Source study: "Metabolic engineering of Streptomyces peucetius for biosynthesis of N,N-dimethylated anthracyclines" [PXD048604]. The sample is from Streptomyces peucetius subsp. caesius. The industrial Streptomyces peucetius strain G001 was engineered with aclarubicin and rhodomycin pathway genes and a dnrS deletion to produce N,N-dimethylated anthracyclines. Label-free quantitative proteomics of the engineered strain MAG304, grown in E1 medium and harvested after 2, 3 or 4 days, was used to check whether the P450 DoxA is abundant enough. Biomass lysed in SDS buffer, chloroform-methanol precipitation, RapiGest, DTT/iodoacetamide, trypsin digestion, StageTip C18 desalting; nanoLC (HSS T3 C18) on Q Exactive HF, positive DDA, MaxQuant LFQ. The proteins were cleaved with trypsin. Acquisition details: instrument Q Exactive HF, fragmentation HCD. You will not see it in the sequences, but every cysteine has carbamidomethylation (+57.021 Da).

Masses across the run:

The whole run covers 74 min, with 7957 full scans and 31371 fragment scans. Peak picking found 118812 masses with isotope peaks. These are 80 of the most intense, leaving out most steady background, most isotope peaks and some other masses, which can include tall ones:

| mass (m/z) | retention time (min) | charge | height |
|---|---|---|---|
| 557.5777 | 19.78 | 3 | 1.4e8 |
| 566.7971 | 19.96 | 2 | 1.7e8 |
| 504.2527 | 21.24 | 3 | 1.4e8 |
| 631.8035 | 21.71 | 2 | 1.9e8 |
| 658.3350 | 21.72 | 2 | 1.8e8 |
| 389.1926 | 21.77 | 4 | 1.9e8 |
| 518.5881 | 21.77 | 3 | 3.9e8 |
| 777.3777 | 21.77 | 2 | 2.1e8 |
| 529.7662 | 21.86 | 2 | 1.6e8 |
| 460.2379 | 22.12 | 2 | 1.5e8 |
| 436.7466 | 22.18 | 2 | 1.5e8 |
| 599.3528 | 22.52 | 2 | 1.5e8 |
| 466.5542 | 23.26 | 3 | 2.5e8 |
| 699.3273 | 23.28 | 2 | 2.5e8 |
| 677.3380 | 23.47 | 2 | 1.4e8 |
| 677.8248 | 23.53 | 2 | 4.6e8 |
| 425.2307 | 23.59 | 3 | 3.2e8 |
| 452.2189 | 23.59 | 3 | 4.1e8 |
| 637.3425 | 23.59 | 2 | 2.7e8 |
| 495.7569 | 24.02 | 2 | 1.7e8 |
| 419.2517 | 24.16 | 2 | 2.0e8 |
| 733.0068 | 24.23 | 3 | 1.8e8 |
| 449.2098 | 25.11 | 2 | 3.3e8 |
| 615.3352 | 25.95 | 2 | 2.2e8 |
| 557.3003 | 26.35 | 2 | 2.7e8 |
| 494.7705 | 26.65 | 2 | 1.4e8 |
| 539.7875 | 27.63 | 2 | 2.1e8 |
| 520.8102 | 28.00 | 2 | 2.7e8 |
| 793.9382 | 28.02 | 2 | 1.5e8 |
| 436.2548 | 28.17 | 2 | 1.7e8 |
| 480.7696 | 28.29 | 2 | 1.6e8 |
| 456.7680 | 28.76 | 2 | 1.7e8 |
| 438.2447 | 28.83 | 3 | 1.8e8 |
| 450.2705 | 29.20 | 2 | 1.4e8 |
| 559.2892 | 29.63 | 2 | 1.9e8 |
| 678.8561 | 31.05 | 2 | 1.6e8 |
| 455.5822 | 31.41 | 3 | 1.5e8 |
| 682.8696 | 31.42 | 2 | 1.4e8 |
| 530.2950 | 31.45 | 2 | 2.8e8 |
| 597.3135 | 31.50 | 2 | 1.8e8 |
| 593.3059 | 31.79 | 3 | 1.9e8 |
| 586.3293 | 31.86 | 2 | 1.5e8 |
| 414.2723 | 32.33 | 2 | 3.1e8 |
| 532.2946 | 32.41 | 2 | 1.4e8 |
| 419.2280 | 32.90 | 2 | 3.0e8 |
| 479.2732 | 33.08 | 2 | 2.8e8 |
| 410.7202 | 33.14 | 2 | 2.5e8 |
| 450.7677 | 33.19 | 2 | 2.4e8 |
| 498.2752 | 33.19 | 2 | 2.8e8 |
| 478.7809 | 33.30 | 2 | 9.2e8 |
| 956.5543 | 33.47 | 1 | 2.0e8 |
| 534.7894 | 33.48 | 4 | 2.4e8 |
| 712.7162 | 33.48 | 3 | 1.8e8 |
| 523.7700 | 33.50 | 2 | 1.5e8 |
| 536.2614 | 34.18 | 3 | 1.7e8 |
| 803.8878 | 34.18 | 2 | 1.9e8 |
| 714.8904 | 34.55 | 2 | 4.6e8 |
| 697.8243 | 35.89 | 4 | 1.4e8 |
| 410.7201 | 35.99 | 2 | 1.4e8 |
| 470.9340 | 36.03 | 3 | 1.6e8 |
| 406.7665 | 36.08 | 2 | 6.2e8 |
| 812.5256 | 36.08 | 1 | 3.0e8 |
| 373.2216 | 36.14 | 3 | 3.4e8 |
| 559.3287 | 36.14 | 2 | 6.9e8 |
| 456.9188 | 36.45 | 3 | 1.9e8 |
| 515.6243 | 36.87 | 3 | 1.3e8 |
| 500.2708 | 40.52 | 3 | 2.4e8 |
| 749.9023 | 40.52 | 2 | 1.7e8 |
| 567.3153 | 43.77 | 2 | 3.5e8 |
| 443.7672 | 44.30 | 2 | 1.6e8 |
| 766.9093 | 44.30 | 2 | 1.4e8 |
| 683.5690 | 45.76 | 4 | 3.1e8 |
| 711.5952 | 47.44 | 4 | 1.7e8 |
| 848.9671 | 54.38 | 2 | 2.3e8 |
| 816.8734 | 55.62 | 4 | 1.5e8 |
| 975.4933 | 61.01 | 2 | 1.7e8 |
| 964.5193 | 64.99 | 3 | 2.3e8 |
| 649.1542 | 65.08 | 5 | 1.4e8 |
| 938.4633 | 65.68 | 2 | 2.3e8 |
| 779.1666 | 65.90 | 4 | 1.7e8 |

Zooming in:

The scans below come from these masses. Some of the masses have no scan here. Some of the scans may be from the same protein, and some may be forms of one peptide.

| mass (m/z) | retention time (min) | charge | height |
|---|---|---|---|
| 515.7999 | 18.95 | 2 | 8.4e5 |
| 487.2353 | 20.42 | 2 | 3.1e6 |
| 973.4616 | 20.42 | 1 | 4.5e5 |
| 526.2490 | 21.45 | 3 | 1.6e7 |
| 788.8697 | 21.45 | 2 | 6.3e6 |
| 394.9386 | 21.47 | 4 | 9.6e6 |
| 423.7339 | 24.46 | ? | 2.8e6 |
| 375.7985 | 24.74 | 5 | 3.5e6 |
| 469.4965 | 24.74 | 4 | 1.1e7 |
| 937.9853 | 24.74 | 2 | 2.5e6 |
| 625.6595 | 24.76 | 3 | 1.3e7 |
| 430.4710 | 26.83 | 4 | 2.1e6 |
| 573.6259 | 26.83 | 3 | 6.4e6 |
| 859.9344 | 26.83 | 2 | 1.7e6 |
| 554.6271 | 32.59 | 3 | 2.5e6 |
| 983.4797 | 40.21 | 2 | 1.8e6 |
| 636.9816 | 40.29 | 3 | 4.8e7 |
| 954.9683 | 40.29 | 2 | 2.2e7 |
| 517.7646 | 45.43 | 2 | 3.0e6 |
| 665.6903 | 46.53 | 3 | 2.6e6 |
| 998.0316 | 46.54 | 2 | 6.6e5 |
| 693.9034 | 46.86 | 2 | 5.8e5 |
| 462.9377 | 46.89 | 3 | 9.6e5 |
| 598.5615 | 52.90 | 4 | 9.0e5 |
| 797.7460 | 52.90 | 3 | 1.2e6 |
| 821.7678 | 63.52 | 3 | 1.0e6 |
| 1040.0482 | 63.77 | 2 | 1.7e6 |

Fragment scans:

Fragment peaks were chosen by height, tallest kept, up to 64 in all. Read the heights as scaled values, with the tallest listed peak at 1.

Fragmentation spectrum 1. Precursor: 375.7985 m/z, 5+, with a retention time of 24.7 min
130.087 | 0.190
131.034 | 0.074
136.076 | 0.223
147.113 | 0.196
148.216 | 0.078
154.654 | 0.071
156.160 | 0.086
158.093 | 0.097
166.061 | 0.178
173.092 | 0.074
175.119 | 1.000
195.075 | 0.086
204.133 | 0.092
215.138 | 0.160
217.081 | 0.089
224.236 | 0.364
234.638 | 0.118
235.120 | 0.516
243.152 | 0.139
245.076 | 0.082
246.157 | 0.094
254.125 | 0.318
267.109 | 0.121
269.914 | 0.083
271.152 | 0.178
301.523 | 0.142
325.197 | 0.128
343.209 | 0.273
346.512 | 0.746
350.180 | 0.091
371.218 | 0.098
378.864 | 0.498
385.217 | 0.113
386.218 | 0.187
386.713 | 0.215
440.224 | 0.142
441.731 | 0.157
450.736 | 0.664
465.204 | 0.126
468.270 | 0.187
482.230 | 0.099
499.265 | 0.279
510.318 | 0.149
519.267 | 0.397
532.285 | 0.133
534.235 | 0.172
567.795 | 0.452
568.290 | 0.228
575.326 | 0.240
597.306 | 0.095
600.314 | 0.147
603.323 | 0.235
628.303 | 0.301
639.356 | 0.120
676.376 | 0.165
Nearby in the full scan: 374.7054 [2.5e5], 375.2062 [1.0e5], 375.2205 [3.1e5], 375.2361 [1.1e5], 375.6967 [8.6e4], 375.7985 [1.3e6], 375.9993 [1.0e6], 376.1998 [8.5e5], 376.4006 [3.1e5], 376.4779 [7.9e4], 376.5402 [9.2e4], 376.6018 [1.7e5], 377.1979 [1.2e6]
First choice: NRLDEIPHETANPGRR
Confidence: confident
Alternatives: none found
Source protein: Insulinase family protein (OGH68_27900, A0ABY6IIH3)
Peak labels:
| m/z | ion |
|---|---|
| 175.119 | y1 |
| 130.087 | y3^3+ |
| 243.152 | y4^2+ |
| 386.218 | y7^2+ |
| 450.736 | y8^2+ |
| 519.267 | y9^2+ |
| 346.512 | y9^3+ |
| 567.795 | y10^2+ |
| 378.864 | y10^3+ |
| 271.152 | b2 |
| 499.265 | b4 |
| 628.303 | b5 |
| 158.093 | y1-NH3 |
| 371.218 | y3-NH3 |
| 468.270 | y4-NH3 |
| 234.638 | y4-NH3^2+ |
| 441.731 | y8-H2O^2+ |
| 254.125 | b2-NH3 |
| 482.230 | b4-NH3 |
| 600.314 | a5 |
| 173.092 | int. TA |
| 217.081 | int. DE-CO |
| 235.120 | int. PH |
| 245.076 | int. DE |
| 267.109 | int. HE |

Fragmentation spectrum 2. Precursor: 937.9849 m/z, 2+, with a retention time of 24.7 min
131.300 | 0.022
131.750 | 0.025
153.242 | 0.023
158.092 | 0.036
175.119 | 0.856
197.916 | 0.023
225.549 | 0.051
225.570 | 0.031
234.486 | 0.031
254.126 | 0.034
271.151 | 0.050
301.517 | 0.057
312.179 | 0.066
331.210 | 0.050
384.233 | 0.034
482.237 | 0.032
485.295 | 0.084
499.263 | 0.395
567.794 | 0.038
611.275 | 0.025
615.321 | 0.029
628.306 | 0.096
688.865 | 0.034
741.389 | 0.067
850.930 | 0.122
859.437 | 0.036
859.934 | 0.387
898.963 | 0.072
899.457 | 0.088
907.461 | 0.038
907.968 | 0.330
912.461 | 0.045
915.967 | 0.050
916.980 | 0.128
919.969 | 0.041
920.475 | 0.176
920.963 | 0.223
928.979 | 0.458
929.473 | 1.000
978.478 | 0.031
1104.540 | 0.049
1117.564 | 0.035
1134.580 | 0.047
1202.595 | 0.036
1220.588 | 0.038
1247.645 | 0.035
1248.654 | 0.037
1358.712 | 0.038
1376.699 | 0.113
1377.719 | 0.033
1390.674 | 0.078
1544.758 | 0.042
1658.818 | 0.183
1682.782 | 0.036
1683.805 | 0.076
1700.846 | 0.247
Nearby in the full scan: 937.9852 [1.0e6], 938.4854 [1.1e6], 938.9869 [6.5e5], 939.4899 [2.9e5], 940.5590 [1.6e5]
Same neutral mass as scan 1, at another charge and at about the same time. Shared peaks include that scan's b2, b4, b5, y1 and y10^2+.
First choice: NRLDEIPHETANPGRR
Confidence: confident
Alternatives: none found
Source protein: Insulinase family protein (OGH68_27900, A0ABY6IIH3)
Peak labels:
| m/z | ion |
|---|---|
| 175.119 | y1 |
| 485.295 | y4 |
| 1134.580 | y10 |
| 567.794 | y10^2+ |
| 1376.699 | y12 |
| 688.865 | y12^2+ |
| 271.151 | b2 |
| 384.233 | b3 |
| 499.263 | b4 |
| 628.306 | b5 |
| 741.389 | b6 |
| 1104.540 | b9 |
| 1390.674 | b12 |
| 1544.758 | b14 |
| 1700.846 | b15 |
| 850.930 | b15^2+ |
| 158.092 | y1-NH3 |
| 1117.564 | y10-NH3 |
| 615.321 | y11-H2O^2+ |
| 254.126 | b2-NH3 |
| 482.237 | b4-NH3 |
| 611.275 | b5-NH3 |
| 1683.805 | b15-NH3 |
| 928.979 | p-H2O^2+ |
| 929.473 | p-NH3^2+ |

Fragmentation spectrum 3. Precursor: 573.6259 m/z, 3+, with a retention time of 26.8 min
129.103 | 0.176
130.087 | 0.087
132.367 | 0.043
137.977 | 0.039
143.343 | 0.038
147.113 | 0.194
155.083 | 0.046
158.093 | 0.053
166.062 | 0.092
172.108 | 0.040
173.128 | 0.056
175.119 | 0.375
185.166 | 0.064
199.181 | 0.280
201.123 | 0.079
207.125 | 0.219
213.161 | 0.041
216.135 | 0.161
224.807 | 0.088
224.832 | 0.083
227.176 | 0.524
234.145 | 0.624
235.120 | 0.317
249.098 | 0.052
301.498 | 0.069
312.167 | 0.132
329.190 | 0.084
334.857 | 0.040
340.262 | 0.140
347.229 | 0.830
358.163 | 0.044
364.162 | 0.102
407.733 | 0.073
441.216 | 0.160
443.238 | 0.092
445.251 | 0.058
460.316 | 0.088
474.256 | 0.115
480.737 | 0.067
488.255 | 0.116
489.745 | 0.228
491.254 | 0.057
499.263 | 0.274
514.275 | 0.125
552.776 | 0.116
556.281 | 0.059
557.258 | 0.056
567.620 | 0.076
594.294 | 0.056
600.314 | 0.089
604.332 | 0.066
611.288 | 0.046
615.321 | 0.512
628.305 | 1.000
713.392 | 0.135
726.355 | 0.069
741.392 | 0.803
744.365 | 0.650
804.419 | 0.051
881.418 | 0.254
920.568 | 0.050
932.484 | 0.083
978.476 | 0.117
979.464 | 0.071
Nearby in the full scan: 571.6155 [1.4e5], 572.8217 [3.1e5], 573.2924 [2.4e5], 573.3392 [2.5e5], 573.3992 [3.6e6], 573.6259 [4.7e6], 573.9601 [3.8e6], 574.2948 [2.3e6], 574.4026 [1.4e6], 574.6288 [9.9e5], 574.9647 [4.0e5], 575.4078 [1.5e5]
Relative to scan 2, the neutral mass is about 156.10 Da lighter. Recurring here: scan 2's b4, b5, b6 and y1. Moved by the same mass, divided by the ion's charge: that scan's y4 to 329.190 (y3 here), y10 to 978.476 (y9 here), y10^2+ to 489.745 (y9^2+ here).
First choice: NRLDEIPHETANPGR
Confidence: confident
Alternatives: none found
Source protein: Insulinase family protein (OGH68_27900, A0ABY6IIH3)
Peak labels:
| m/z | ion |
|---|---|
| 175.119 | y1 |
| 329.190 | y3 |
| 443.238 | y4 |
| 514.275 | y5 |
| 615.321 | y6 |
| 744.365 | y7 |
| 881.418 | y8 |
| 441.216 | y8^2+ |
| 978.476 | y9 |
| 489.745 | y9^2+ |
| 499.263 | b4 |
| 628.305 | b5 |
| 741.392 | b6 |
| 488.255 | b8^2+ |
| 552.776 | b9^2+ |
| 158.093 | y1-NH3 |
| 312.167 | y3-NH3 |
| 726.355 | y7-H2O |
| 480.737 | y9-H2O^2+ |
| 594.294 | b10-H2O^2+ |
| 600.314 | a5 |
| 713.392 | a6 |
| 567.620 | p-H2O^3+ |
| 155.083 | int. PG |
| 207.125 | int. PH-CO |
| 235.120 | int. PH |
| 358.163 | int. LDE |
| 364.162 | int. PHE |

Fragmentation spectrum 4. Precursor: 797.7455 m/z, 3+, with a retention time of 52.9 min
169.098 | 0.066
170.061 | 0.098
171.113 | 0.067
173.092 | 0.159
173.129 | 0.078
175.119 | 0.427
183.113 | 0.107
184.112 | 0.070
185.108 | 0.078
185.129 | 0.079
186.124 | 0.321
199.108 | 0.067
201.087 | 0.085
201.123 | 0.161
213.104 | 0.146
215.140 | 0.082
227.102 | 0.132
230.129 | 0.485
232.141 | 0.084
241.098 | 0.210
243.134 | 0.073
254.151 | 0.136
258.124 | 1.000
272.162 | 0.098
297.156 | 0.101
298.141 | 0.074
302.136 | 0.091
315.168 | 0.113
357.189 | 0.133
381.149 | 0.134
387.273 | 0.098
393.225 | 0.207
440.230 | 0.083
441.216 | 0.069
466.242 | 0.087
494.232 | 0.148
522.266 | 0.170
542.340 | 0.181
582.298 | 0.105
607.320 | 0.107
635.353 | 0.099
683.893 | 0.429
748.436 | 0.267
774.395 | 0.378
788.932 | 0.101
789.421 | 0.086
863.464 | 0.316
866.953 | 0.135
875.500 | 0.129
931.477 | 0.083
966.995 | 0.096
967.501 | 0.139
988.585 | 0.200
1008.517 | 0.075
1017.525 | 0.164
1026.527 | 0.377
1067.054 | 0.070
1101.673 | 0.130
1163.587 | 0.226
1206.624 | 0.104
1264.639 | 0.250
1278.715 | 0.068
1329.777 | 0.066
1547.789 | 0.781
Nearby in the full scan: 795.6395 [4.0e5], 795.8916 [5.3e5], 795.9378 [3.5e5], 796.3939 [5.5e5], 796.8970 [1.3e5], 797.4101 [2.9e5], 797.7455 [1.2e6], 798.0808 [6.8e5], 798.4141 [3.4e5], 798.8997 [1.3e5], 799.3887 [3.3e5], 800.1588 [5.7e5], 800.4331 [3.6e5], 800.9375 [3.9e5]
First choice: WAVTAEGKPSVTHYDLIEAFR at M+1
Confidence: confident
Alternatives: none found
Source protein: Pseudouridine synthase (OGH68_09040, A0ABY6I3R6)
Peak labels:
| m/z | ion |
|---|---|
| 175.119 | y1 |
| 393.225 | y3 |
| 522.266 | y4 |
| 635.353 | y5 |
| 748.436 | y6 |
| 863.464 | y7 |
| 1026.527 | y8 |
| 1163.587 | y9 |
| 582.298 | y9^2+ |
| 1264.639 | y10 |
| 1547.789 | y13 |
| 774.395 | y13^2+ |
| 866.953 | y15^2+ |
| 931.477 | y16^2+ |
| 966.995 | y17^2+ |
| 1017.525 | y18^2+ |
| 1067.054 | y19^2+ |
| 258.124 | b2 |
| 357.189 | b3 |
| 1008.517 | y8-H2O |
| 440.230 | b4-H2O |
| 230.129 | a2 |
| 171.113 | int. AV |
| 173.092 | int. TA |
| 173.129 | int. VT-CO |
| 183.113 | int. VT-H2O |
| 186.124 | int. GK |
| 201.087 | int. AE |
| 201.123 | int. VT |
| 215.140 | int. IE-CO |
| 243.134 | int. IE |
| 254.151 | int. AVT-H2O |
| 272.162 | int. AVT |
| 297.156 | int. EGK-H2O |
| 302.136 | int. TAE |
| 315.168 | int. EGK |
| 967.501 | y17^2+ 13C |

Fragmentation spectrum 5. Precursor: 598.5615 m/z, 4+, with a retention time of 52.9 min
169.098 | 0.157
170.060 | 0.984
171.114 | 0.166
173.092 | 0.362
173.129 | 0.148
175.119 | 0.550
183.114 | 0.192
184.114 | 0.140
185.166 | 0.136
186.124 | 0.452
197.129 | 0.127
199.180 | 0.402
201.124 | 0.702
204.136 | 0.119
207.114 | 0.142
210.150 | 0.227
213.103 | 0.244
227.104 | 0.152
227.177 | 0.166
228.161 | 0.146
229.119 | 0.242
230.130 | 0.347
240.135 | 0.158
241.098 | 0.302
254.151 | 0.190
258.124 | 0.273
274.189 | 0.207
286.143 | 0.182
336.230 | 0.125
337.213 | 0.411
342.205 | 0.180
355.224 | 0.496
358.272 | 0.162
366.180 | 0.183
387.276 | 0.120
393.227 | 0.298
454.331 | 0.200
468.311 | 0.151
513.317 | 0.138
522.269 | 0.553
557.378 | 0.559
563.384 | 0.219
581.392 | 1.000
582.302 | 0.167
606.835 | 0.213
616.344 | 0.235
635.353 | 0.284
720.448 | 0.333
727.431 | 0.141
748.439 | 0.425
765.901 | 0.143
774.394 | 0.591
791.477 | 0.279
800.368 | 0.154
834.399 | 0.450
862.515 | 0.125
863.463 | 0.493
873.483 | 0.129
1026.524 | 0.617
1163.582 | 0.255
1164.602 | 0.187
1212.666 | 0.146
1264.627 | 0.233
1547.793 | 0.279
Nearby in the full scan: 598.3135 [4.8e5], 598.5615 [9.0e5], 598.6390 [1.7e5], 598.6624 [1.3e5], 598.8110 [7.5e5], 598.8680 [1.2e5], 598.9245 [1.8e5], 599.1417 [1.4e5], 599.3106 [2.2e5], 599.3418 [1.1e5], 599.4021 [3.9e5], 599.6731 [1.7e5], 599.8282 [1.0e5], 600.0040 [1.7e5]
First choice: WAVTAEGKPSVTHYDLIEAFR at M+1
Confidence: confident
Alternatives: none found
Source protein: Pseudouridine synthase (OGH68_09040, A0ABY6I3R6)
Peak labels:
| m/z | ion |
|---|---|
| 175.119 | y1 |
| 393.227 | y3 |
| 522.269 | y4 |
| 635.353 | y5 |
| 748.439 | y6 |
| 863.463 | y7 |
| 1026.524 | y8 |
| 1163.582 | y9 |
| 582.302 | y9^2+ |
| 1264.627 | y10 |
| 1547.793 | y13 |
| 774.394 | y13^2+ |
| 258.124 | b2 |
| 230.130 | a2 |
| 342.205 | int. DLI |

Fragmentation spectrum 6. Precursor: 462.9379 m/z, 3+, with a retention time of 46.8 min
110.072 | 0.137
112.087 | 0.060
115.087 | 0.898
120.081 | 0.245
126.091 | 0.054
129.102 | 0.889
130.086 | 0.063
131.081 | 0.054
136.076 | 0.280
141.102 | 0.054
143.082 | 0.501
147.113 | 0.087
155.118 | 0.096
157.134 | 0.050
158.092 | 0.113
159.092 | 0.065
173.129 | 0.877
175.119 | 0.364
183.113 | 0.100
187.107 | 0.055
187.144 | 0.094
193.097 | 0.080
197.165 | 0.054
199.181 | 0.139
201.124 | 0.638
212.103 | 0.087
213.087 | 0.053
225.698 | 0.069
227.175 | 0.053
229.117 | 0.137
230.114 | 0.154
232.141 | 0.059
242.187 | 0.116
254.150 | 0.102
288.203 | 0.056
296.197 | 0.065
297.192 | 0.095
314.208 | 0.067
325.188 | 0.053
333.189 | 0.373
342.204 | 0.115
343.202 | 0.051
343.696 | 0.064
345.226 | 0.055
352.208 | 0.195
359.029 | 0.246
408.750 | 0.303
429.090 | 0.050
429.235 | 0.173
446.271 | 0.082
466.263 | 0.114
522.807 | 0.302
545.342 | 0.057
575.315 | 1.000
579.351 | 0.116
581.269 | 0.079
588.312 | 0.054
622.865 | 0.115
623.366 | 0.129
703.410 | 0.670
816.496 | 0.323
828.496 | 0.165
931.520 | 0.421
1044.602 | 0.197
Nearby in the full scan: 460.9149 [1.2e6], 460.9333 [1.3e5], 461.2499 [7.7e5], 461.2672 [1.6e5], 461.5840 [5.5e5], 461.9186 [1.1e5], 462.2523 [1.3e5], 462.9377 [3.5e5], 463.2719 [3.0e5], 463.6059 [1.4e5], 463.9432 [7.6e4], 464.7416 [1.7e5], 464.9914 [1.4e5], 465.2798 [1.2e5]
First choice: AASLLDIKLETGR
Confidence: confident
Alternatives: none found
Source protein: Pseudouridine synthase (OGH68_09040, A0ABY6I3R6)
Peak labels:
| m/z | ion |
|---|---|
| 175.119 | y1 |
| 232.141 | y2 |
| 333.189 | y3 |
| 575.315 | y5 |
| 703.410 | y6 |
| 352.208 | y6^2+ |
| 816.496 | y7 |
| 408.750 | y7^2+ |
| 931.520 | y8 |
| 466.263 | y8^2+ |
| 1044.602 | y9 |
| 522.807 | y9^2+ |
| 579.351 | y10^2+ |
| 622.865 | y11^2+ |
| 143.082 | b2 |
| 230.114 | b3 |
| 343.202 | b4 |
| 158.092 | y1-NH3 |
| 343.696 | y6-NH3^2+ |
| 212.103 | b3-H2O |
| 325.188 | b4-H2O |
| 115.087 | a2 |
| 173.129 | int. SL-CO |
| 183.113 | int. SL-H2O |
| 199.181 | int. LL-CO |
| 201.124 | int. SL |
| 227.175 | int. LL |
| 229.117 | int. LD |
| 242.187 | int. IK |
| 296.197 | int. SLL-H2O |
| 314.208 | int. SLL |
| 342.204 | int. LLD |
| 429.235 | int. SLLD |
| 112.087 | R-NH3 immonium |
| 623.366 | y11^2+ 13C |

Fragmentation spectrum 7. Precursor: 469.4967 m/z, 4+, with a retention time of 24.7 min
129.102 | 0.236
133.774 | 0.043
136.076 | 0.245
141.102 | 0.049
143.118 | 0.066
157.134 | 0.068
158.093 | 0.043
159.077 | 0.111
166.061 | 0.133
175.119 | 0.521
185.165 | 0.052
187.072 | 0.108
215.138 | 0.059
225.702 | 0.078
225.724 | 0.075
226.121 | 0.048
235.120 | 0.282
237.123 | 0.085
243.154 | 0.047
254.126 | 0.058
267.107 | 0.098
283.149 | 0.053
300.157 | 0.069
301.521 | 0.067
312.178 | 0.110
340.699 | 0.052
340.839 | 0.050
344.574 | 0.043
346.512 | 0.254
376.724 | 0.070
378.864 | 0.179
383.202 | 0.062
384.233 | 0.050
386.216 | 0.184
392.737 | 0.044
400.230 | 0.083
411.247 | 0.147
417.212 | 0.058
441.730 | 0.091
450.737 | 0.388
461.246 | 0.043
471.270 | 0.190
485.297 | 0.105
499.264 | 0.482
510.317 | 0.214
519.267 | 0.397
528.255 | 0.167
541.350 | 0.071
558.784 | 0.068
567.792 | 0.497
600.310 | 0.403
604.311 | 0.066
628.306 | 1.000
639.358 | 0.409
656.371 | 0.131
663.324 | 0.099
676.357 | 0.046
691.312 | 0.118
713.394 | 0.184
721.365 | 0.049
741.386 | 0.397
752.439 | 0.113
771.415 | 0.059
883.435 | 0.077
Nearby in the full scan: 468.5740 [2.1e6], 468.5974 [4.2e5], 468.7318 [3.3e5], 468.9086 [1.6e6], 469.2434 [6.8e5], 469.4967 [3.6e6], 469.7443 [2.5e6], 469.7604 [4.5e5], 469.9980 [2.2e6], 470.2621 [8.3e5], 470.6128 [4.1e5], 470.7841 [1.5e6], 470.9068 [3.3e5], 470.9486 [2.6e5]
The same neutral mass as scan 1, at another charge and at about the same time. Recurring here: that scan's y1, y4^2+, y7^2+, y8^2+, y9^2+, y9^3+, y10^2+ and y10^3+.
First choice: NRLDEIPHETANPGRR
Confidence: confident
Alternatives: none found
Source protein: Insulinase family protein (OGH68_27900, A0ABY6IIH3)
Peak labels:
| m/z | ion |
|---|---|
| 175.119 | y1 |
| 485.297 | y4 |
| 243.154 | y4^2+ |
| 771.415 | y7 |
| 386.216 | y7^2+ |
| 450.737 | y8^2+ |
| 519.267 | y9^2+ |
| 346.512 | y9^3+ |
| 567.792 | y10^2+ |
| 378.864 | y10^3+ |
| 384.233 | b3 |
| 499.264 | b4 |
| 628.306 | b5 |
| 741.386 | b6 |
| 158.093 | y1-NH3 |
| 883.435 | y8-NH3 |
| 441.730 | y8-H2O^2+ |
| 558.784 | y10-H2O^2+ |
| 254.126 | b2-NH3 |
| 471.270 | a4 |
| 600.310 | a5 |
| 713.394 | a6 |
| 235.120 | int. PH |
| 267.107 | int. HE |

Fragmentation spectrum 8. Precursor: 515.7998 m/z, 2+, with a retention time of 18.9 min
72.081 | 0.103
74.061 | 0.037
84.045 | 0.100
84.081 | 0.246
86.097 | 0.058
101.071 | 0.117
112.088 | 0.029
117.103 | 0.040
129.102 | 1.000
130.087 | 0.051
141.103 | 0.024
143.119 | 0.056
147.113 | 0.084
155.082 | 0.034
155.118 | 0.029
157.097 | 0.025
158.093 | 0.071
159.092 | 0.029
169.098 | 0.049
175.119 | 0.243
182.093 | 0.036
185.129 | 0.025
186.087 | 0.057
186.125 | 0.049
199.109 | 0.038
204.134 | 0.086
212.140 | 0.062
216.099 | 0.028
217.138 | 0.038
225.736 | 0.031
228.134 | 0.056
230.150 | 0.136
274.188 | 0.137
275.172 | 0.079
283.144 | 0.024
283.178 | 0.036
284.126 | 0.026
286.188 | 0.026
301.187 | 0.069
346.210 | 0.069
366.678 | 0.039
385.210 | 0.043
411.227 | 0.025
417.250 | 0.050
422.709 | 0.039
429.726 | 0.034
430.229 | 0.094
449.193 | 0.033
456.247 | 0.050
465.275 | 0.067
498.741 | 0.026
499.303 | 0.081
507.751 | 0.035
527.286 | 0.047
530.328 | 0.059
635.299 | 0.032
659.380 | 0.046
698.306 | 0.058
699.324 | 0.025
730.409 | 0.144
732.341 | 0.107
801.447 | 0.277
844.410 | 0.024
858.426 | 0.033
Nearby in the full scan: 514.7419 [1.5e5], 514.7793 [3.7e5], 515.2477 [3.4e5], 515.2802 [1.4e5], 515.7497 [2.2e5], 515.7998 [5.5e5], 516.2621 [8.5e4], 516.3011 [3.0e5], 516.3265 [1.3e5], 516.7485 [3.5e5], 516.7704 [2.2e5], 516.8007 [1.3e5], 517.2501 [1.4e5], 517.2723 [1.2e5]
First choice: TKAAELAAAGK
Confidence: confident
Alternatives: none found
Source protein: Pseudouridine synthase (OGH68_09040, A0ABY6I3R6)
Peak labels:
| m/z | ion |
|---|---|
| 147.113 | y1 |
| 204.134 | y2 |
| 275.172 | y3 |
| 346.210 | y4 |
| 417.250 | y5 |
| 530.328 | y6 |
| 730.409 | y8 |
| 801.447 | y9 |
| 465.275 | y10^2+ |
| 230.150 | b2 |
| 301.187 | b3 |
| 129.102 | y1-H2O |
| 130.087 | y1-NH3 |
| 186.125 | y2-H2O |
| 212.140 | b2-H2O |
| 283.178 | b3-H2O |
| 74.061 | a1 |
| 385.210 | int. AAEL |
| 84.045 | E-H2O immonium |
| 84.081 | K-NH3 immonium |
| 86.097 | L/I immonium |

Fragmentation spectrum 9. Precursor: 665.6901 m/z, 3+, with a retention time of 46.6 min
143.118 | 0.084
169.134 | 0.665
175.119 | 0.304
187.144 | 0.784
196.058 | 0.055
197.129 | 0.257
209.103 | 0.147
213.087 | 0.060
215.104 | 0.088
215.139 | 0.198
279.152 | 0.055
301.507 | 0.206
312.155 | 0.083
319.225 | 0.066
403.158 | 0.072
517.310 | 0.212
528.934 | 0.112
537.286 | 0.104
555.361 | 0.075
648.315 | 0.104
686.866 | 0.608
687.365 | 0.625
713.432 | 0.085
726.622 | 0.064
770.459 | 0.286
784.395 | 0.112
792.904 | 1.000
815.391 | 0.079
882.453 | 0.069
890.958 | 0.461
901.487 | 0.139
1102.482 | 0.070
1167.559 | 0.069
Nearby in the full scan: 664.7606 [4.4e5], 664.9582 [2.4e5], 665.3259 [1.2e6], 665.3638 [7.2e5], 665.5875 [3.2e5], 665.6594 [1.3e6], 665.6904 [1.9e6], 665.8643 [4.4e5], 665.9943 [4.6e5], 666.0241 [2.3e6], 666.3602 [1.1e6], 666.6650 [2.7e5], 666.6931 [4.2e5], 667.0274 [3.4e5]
First choice: TLPVPDGLEGERVDAAISR
Confidence: probable
Alternatives: none found
Source protein: Pseudouridine synthase (OGH68_09040, A0ABY6I3R6)
Peak labels:
| m/z | ion |
|---|---|
| 175.119 | y1 |
| 517.310 | y5 |
| 537.286 | y10^2+ |
| 686.866 | y13^2+ |
| 792.904 | y15^2+ |
| 890.958 | y17^2+ |
| 215.139 | b2 |
| 784.395 | y15-NH3^2+ |
| 882.453 | y17-NH3^2+ |
| 197.129 | b2-H2O |
| 187.144 | a2 |
| 213.087 | int. PD |
| 215.104 | int. VD |
| 312.155 | int. VPD |
| 687.365 | y13^2+ 13C |

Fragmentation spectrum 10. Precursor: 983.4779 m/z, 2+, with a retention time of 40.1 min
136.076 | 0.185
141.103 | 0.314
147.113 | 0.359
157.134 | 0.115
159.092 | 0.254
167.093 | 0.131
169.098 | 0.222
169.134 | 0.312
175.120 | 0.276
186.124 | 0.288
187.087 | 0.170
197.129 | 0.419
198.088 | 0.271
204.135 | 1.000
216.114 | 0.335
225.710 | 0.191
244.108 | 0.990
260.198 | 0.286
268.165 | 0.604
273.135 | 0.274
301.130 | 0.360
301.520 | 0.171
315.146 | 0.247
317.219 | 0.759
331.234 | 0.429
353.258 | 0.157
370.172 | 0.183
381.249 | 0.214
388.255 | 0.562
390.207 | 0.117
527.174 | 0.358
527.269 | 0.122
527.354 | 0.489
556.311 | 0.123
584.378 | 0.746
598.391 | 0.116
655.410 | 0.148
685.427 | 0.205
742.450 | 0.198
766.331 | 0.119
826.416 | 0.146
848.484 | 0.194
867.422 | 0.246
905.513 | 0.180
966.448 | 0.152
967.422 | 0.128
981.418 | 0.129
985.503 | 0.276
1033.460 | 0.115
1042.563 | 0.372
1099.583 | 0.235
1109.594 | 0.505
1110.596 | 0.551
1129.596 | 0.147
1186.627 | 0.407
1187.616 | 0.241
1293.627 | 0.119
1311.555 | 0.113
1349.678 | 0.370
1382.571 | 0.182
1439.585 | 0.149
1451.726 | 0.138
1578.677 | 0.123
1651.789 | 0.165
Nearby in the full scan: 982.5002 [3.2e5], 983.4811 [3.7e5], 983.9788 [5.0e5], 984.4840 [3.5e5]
First choice: unidentified

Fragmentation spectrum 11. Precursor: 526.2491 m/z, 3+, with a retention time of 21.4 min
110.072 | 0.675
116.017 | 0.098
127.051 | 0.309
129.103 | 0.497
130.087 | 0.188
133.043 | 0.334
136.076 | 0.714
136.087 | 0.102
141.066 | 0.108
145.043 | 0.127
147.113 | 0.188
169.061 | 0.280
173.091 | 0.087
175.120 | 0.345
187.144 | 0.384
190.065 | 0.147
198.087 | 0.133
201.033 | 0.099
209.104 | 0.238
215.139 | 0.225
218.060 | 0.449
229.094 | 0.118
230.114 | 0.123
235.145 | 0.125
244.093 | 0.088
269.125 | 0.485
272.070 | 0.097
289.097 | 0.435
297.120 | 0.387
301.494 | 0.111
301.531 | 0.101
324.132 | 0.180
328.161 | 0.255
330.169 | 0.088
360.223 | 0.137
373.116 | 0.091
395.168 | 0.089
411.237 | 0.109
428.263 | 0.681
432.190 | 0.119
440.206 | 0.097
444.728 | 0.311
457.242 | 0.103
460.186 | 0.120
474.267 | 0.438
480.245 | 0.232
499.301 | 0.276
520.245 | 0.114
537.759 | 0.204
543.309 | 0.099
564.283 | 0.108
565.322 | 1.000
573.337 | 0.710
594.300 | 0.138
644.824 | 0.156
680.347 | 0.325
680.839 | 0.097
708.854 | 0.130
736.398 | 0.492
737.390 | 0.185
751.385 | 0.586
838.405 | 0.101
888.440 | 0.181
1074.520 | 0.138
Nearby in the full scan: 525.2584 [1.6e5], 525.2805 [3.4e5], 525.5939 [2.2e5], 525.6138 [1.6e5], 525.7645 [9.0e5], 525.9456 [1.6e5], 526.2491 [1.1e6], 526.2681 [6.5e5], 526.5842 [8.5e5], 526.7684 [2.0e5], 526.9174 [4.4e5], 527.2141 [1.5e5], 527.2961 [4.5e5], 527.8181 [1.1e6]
First choice: CGATLDAHADHPGVR
Confidence: confident
Alternatives: none found
Source protein: Insulinase family protein (OGH68_27900, A0ABY6IIH3)
Peak labels:
| m/z | ion |
|---|---|
| 175.120 | y1 |
| 428.263 | y4 |
| 565.322 | y5 |
| 680.347 | y6 |
| 751.385 | y7 |
| 888.440 | y8 |
| 444.728 | y8^2+ |
| 480.245 | y9^2+ |
| 1074.520 | y10 |
| 537.759 | y10^2+ |
| 594.300 | y11^2+ |
| 644.824 | y12^2+ |
| 708.854 | y14^2+ |
| 218.060 | b2 |
| 289.097 | b3 |
| 411.237 | y4-NH3 |
| 133.043 | a1 |
| 190.065 | a2 |
| 520.245 | p-H2O^3+ |
| 173.091 | int. AT |
| 187.144 | int. TL-CO |
| 209.104 | int. AH |
| 215.139 | int. TL |
| 230.114 | int. GAT |
| 324.132 | int. DAH |
| 330.169 | int. TLD |
| 395.168 | int. DAHA |
| 110.072 | H immonium |

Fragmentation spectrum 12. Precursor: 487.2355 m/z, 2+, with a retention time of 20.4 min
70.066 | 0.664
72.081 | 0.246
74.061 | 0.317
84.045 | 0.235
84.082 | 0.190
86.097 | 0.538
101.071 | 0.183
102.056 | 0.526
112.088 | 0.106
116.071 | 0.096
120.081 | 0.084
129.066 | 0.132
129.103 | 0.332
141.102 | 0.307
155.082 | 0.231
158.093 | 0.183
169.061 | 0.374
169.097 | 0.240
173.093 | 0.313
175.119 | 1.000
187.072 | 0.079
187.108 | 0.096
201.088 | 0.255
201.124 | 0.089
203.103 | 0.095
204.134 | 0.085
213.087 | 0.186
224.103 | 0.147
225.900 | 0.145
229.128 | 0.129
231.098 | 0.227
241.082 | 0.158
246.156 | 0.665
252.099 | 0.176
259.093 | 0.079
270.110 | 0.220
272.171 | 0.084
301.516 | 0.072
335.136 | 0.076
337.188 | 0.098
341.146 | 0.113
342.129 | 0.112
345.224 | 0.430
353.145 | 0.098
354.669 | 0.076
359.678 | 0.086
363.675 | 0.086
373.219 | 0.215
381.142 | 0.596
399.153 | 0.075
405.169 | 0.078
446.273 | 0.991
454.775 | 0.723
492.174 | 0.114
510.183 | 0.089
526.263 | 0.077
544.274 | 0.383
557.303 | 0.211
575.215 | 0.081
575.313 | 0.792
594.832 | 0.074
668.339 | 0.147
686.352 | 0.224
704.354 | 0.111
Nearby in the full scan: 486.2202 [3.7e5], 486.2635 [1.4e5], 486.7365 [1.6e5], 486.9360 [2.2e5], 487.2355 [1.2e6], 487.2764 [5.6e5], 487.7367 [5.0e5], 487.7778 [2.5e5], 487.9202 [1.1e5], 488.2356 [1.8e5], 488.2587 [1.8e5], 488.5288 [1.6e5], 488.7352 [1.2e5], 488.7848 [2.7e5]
First choice: [Gln->pyro-Glu]-QGTEETVAR
Confidence: confident
Alternatives: none found
Source protein: Insulinase family protein (OGH68_27900, A0ABY6IIH3)
Peak labels:
| m/z | ion |
|---|---|
| 175.119 | y1 |
| 246.156 | y2 |
| 345.224 | y3 |
| 446.273 | y4 |
| 575.313 | y5 |
| 704.354 | y6 |
| 169.061 | b2 |
| 270.110 | b3 |
| 399.153 | b4 |
| 158.093 | y1-NH3 |
| 229.128 | y2-NH3 |
| 557.303 | y5-H2O |
| 686.352 | y6-H2O |
| 252.099 | b3-H2O |
| 381.142 | b4-H2O |
| 510.183 | b5-H2O |
| 84.045 | a1 |
| 201.124 | int. TV |
| 203.103 | int. TE-CO |
| 213.087 | int. TE-H2O |
| 231.098 | int. TE |
| 241.082 | int. EE-H2O |
| 259.093 | int. EE |
| 72.081 | V immonium |
| 74.061 | T immonium |
| 101.071 | Q immonium |
| 102.056 | E immonium |
| 112.088 | R-NH3 immonium |

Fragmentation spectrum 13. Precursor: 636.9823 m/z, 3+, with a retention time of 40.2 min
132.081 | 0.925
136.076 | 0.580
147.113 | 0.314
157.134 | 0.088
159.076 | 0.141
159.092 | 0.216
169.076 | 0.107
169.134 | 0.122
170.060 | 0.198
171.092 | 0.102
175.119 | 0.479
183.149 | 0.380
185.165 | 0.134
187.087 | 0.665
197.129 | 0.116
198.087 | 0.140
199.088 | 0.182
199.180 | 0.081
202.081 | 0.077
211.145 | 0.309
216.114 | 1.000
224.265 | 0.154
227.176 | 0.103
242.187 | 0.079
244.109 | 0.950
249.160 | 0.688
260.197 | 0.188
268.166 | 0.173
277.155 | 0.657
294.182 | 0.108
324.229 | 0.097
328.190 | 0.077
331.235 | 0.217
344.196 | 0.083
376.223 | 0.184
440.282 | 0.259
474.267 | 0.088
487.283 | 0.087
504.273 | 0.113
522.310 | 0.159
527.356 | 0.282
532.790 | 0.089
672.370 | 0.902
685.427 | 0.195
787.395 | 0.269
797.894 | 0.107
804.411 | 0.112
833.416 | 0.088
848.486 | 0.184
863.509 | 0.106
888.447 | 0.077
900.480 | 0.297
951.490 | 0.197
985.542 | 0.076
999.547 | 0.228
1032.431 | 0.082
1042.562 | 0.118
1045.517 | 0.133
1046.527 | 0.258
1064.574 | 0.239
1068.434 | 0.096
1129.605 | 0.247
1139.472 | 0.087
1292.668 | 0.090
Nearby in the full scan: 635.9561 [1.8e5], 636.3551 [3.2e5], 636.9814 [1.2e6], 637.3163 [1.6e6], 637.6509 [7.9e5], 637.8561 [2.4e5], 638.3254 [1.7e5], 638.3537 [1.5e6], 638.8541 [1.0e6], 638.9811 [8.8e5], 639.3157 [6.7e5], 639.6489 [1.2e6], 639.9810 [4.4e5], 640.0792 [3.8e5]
First choice: GWASNTYSGHYSAPVALK
Confidence: confident
Alternatives: none found
Peak labels:
| m/z | ion |
|---|---|
| 147.113 | y1 |
| 260.197 | y2 |
| 331.235 | y3 |
| 527.356 | y5 |
| 685.427 | y7 |
| 848.486 | y8 |
| 985.542 | y9 |
| 1042.562 | y10 |
| 1129.605 | y11 |
| 1292.668 | y12 |
| 797.894 | y15^2+ |
| 833.416 | y16^2+ |
| 244.109 | b2 |
| 242.187 | y2-H2O |
| 216.114 | a2 |
| 268.166 | int. APV |
| 136.076 | Y immonium |
| 159.092 | W immonium |

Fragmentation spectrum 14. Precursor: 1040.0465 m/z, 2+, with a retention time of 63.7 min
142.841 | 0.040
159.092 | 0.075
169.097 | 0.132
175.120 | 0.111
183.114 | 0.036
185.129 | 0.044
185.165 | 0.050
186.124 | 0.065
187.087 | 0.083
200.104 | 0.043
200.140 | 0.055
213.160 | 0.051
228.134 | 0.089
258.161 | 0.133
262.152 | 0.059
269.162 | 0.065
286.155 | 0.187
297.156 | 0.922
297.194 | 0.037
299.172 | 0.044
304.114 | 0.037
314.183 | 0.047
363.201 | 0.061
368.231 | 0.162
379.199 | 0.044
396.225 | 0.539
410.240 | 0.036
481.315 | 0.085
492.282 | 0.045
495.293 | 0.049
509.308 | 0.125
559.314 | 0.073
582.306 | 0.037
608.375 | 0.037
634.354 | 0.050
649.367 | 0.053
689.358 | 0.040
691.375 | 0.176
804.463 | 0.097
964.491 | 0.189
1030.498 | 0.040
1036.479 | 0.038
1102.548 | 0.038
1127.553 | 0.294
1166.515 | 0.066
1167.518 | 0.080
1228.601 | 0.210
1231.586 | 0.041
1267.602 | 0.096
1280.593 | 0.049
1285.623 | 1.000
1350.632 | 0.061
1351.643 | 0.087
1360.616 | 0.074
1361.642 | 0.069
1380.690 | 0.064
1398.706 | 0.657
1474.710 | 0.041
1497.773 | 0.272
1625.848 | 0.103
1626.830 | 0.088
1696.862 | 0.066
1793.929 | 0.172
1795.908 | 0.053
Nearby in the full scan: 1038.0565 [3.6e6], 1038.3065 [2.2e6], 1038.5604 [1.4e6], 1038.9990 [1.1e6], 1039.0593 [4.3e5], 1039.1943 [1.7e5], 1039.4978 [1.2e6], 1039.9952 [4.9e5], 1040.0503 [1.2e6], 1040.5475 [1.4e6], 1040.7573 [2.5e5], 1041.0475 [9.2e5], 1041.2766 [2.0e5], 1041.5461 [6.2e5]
First choice: VWPAQVLGTYCLGGTLTSR
Confidence: confident
Alternatives: none found
Source protein: Insulinase family protein (OGH68_27900, A0ABY6IIH3)
Peak labels:
| m/z | ion |
|---|---|
| 175.120 | y1 |
| 262.152 | y2 |
| 363.201 | y3 |
| 634.354 | y6 |
| 691.375 | y7 |
| 804.463 | y8 |
| 964.491 | y9 |
| 1127.553 | y10 |
| 1228.601 | y11 |
| 1285.623 | y12 |
| 1398.706 | y13 |
| 1497.773 | y14 |
| 1625.848 | y15 |
| 1696.862 | y16 |
| 1793.929 | y17 |
| 286.155 | b2 |
| 582.306 | b5 |
| 1267.602 | y12-H2O |
| 1380.690 | y13-H2O |
| 258.161 | a2 |
| 169.097 | int. PA |
| 185.165 | int. VL-CO |
| 200.104 | int. AQ |
| 200.140 | int. QV-CO |
| 213.160 | int. VL |
| 228.134 | int. QV |
| 297.156 | int. PAQ |
| 299.172 | int. AQV |
| 396.225 | int. PAQV |
| 509.308 | int. PAQVL |
| 159.092 | W immonium |

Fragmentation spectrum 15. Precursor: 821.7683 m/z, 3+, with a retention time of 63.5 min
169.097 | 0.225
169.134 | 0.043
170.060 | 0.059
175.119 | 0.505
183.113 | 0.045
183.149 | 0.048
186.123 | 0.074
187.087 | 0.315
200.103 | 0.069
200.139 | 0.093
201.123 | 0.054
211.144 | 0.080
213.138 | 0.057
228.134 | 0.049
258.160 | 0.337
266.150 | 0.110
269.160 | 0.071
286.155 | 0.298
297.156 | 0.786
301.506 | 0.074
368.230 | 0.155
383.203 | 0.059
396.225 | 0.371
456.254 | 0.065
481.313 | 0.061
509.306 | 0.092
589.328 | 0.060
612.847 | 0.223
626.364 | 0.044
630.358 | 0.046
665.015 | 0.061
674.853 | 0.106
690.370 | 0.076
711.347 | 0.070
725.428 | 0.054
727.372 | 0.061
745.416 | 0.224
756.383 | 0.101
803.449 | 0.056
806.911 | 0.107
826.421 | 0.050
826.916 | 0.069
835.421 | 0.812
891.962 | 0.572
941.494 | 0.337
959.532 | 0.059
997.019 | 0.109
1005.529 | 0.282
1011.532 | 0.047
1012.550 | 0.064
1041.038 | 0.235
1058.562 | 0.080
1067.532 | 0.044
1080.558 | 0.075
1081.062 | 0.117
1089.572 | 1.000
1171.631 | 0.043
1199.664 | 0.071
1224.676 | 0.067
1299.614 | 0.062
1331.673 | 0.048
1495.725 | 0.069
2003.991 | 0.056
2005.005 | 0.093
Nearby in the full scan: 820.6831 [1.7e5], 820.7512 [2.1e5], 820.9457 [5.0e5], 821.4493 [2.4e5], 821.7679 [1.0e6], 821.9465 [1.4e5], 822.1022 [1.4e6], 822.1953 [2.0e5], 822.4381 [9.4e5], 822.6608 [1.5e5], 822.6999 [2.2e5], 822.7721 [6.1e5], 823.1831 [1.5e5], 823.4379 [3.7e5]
First choice: VWPAQVLGTYCLGGTLTSRLDR
Confidence: probable
Alternatives: none found
Source protein: Insulinase family protein (OGH68_27900, A0ABY6IIH3)
Peak labels:
| m/z | ion |
|---|---|
| 175.119 | y1 |
| 674.853 | y12^2+ |
| 756.383 | y13^2+ |
| 806.911 | y14^2+ |
| 835.421 | y15^2+ |
| 891.962 | y16^2+ |
| 941.494 | y17^2+ |
| 1005.529 | y18^2+ |
| 1041.038 | y19^2+ |
| 1089.572 | y20^2+ |
| 286.155 | b2 |
| 383.203 | b3 |
| 1058.562 | y10-NH3 |
| 1171.631 | y11-NH3 |
| 1331.673 | y12-NH3 |
| 826.421 | y15-H2O^2+ |
| 826.916 | y15-NH3^2+ |
| 997.019 | y18-NH3^2+ |
| 1080.558 | y20-H2O^2+ |
| 1081.062 | y20-NH3^2+ |
| 258.160 | a2 |
| 169.097 | int. PA |
| 200.103 | int. AQ |
| 200.139 | int. QV-CO |
| 228.134 | int. QV |
| 297.156 | int. PAQ |
| 396.225 | int. PAQV |
| 509.306 | int. PAQVL |

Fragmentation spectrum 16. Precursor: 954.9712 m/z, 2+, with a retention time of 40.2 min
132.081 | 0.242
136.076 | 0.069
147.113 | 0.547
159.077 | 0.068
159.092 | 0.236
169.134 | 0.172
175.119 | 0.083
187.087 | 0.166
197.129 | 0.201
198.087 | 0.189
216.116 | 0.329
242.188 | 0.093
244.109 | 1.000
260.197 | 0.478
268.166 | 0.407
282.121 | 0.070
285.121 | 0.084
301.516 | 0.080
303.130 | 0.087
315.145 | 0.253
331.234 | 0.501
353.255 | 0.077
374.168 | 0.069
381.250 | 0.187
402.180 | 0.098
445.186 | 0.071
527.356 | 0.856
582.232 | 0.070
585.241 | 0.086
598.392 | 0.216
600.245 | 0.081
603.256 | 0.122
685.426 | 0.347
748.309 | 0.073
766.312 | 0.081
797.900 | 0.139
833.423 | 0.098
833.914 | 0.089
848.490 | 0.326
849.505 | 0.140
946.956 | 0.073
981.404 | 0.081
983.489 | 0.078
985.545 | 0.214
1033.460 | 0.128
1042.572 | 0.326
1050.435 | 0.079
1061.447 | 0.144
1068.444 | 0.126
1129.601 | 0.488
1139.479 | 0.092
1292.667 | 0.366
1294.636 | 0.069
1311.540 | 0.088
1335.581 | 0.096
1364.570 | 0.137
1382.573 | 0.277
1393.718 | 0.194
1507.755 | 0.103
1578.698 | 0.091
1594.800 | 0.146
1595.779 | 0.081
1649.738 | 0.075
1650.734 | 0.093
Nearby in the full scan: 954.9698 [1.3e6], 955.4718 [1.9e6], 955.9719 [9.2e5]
The same neutral mass as scan 13, in a different charge state and at about the same time. Shared peaks include that scan's y7, y8, y9, y10, y11, y12, y15^2+ and y16^2+.
First choice: GWASNTYSGHYSAPVALK
Confidence: confident
Alternatives: none found
Peak labels:
| m/z | ion |
|---|---|
| 147.113 | y1 |
| 260.197 | y2 |
| 331.234 | y3 |
| 527.356 | y5 |
| 598.392 | y6 |
| 685.426 | y7 |
| 848.490 | y8 |
| 985.545 | y9 |
| 1042.572 | y10 |
| 1129.601 | y11 |
| 1292.667 | y12 |
| 1393.718 | y13 |
| 1507.755 | y14 |
| 1594.800 | y15 |
| 797.900 | y15^2+ |
| 833.423 | y16^2+ |
| 244.109 | b2 |
| 315.145 | b3 |
| 402.180 | b4 |
| 1061.447 | b10 |
| 1311.540 | b12 |
| 1382.573 | b13 |
| 1578.698 | b15 |
| 1649.738 | b16 |
| 242.188 | y2-H2O |
| 600.245 | b6-NH3 |
| 1364.570 | b13-H2O |
| 216.116 | a2 |
| 159.077 | int. AS |
| 169.134 | int. PV-CO |
| 197.129 | int. PV |
| 268.166 | int. APV |
| 282.121 | int. SGH |
| 285.121 | int. SNT-H2O |
| 303.130 | int. SNT |
| 374.168 | int. ASNT |
| 381.250 | int. PVAL |
| 445.186 | int. YSGH |
| 136.076 | Y immonium |
| 159.092 | W immonium |
| 1650.734 | b16 13C |

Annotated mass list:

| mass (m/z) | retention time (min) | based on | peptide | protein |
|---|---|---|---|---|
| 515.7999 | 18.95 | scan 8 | TKAAELAAAGK | Pseudouridine synthase (A0ABY6I3R6) |
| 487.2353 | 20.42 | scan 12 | [Gln->pyro-Glu]-QGTEETVAR | Insulinase family protein (A0ABY6IIH3) |
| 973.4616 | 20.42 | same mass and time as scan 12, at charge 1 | [Gln->pyro-Glu]-QGTEETVAR | Insulinase family protein (A0ABY6IIH3) |
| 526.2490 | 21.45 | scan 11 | CGATLDAHADHPGVR | Insulinase family protein (A0ABY6IIH3) |
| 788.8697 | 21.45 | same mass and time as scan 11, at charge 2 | CGATLDAHADHPGVR | Insulinase family protein (A0ABY6IIH3) |
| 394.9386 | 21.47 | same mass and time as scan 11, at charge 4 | CGATLDAHADHPGVR | Insulinase family protein (A0ABY6IIH3) |
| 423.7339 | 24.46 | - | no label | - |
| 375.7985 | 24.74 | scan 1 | NRLDEIPHETANPGRR | Insulinase family protein (A0ABY6IIH3) |
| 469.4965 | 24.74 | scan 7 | NRLDEIPHETANPGRR | Insulinase family protein (A0ABY6IIH3) |
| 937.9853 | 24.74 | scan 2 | NRLDEIPHETANPGRR | Insulinase family protein (A0ABY6IIH3) |
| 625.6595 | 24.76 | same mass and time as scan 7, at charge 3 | NRLDEIPHETANPGRR | Insulinase family protein (A0ABY6IIH3) |
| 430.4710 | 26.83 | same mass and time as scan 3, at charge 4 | NRLDEIPHETANPGR | Insulinase family protein (A0ABY6IIH3) |
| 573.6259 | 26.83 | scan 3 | NRLDEIPHETANPGR | Insulinase family protein (A0ABY6IIH3) |
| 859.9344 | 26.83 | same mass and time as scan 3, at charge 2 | NRLDEIPHETANPGR | Insulinase family protein (A0ABY6IIH3) |
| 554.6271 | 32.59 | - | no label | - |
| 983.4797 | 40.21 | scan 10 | no label | - |
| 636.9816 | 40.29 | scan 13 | GWASNTYSGHYSAPVALK | - |
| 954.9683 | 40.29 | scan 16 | GWASNTYSGHYSAPVALK | - |
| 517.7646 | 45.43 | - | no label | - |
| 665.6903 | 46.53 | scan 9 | TLPVPDGLEGERVDAAISR | Pseudouridine synthase (A0ABY6I3R6) |
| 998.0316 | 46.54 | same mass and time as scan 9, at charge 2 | TLPVPDGLEGERVDAAISR | Pseudouridine synthase (A0ABY6I3R6) |
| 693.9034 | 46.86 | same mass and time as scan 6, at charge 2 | AASLLDIKLETGR | Pseudouridine synthase (A0ABY6I3R6) |
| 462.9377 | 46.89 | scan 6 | AASLLDIKLETGR | Pseudouridine synthase (A0ABY6I3R6) |
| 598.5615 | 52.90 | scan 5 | WAVTAEGKPSVTHYDLIEAFR at M+1 | Pseudouridine synthase (A0ABY6I3R6) |
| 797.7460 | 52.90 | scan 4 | WAVTAEGKPSVTHYDLIEAFR at M+1 | Pseudouridine synthase (A0ABY6I3R6) |
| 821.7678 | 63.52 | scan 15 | VWPAQVLGTYCLGGTLTSRLDR | Insulinase family protein (A0ABY6IIH3) |
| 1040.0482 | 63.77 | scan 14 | VWPAQVLGTYCLGGTLTSR | Insulinase family protein (A0ABY6IIH3) |

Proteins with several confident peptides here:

- Scans 1, 2, 3, 7, 11, 12, 14 and 15: 6 peptides of Insulinase family protein (OGH68_27900, A0ABY6IIH3). These scans cover residues 89-103, 140-155, 176-184 and 274-295 of its 455 residues.
- Scans 4, 5, 6, 8 and 9: 4 peptides of Pseudouridine synthase (OGH68_09040, A0ABY6I3R6). These scans cover residues 9-27, 34-44 and 204-237 of its 313 residues.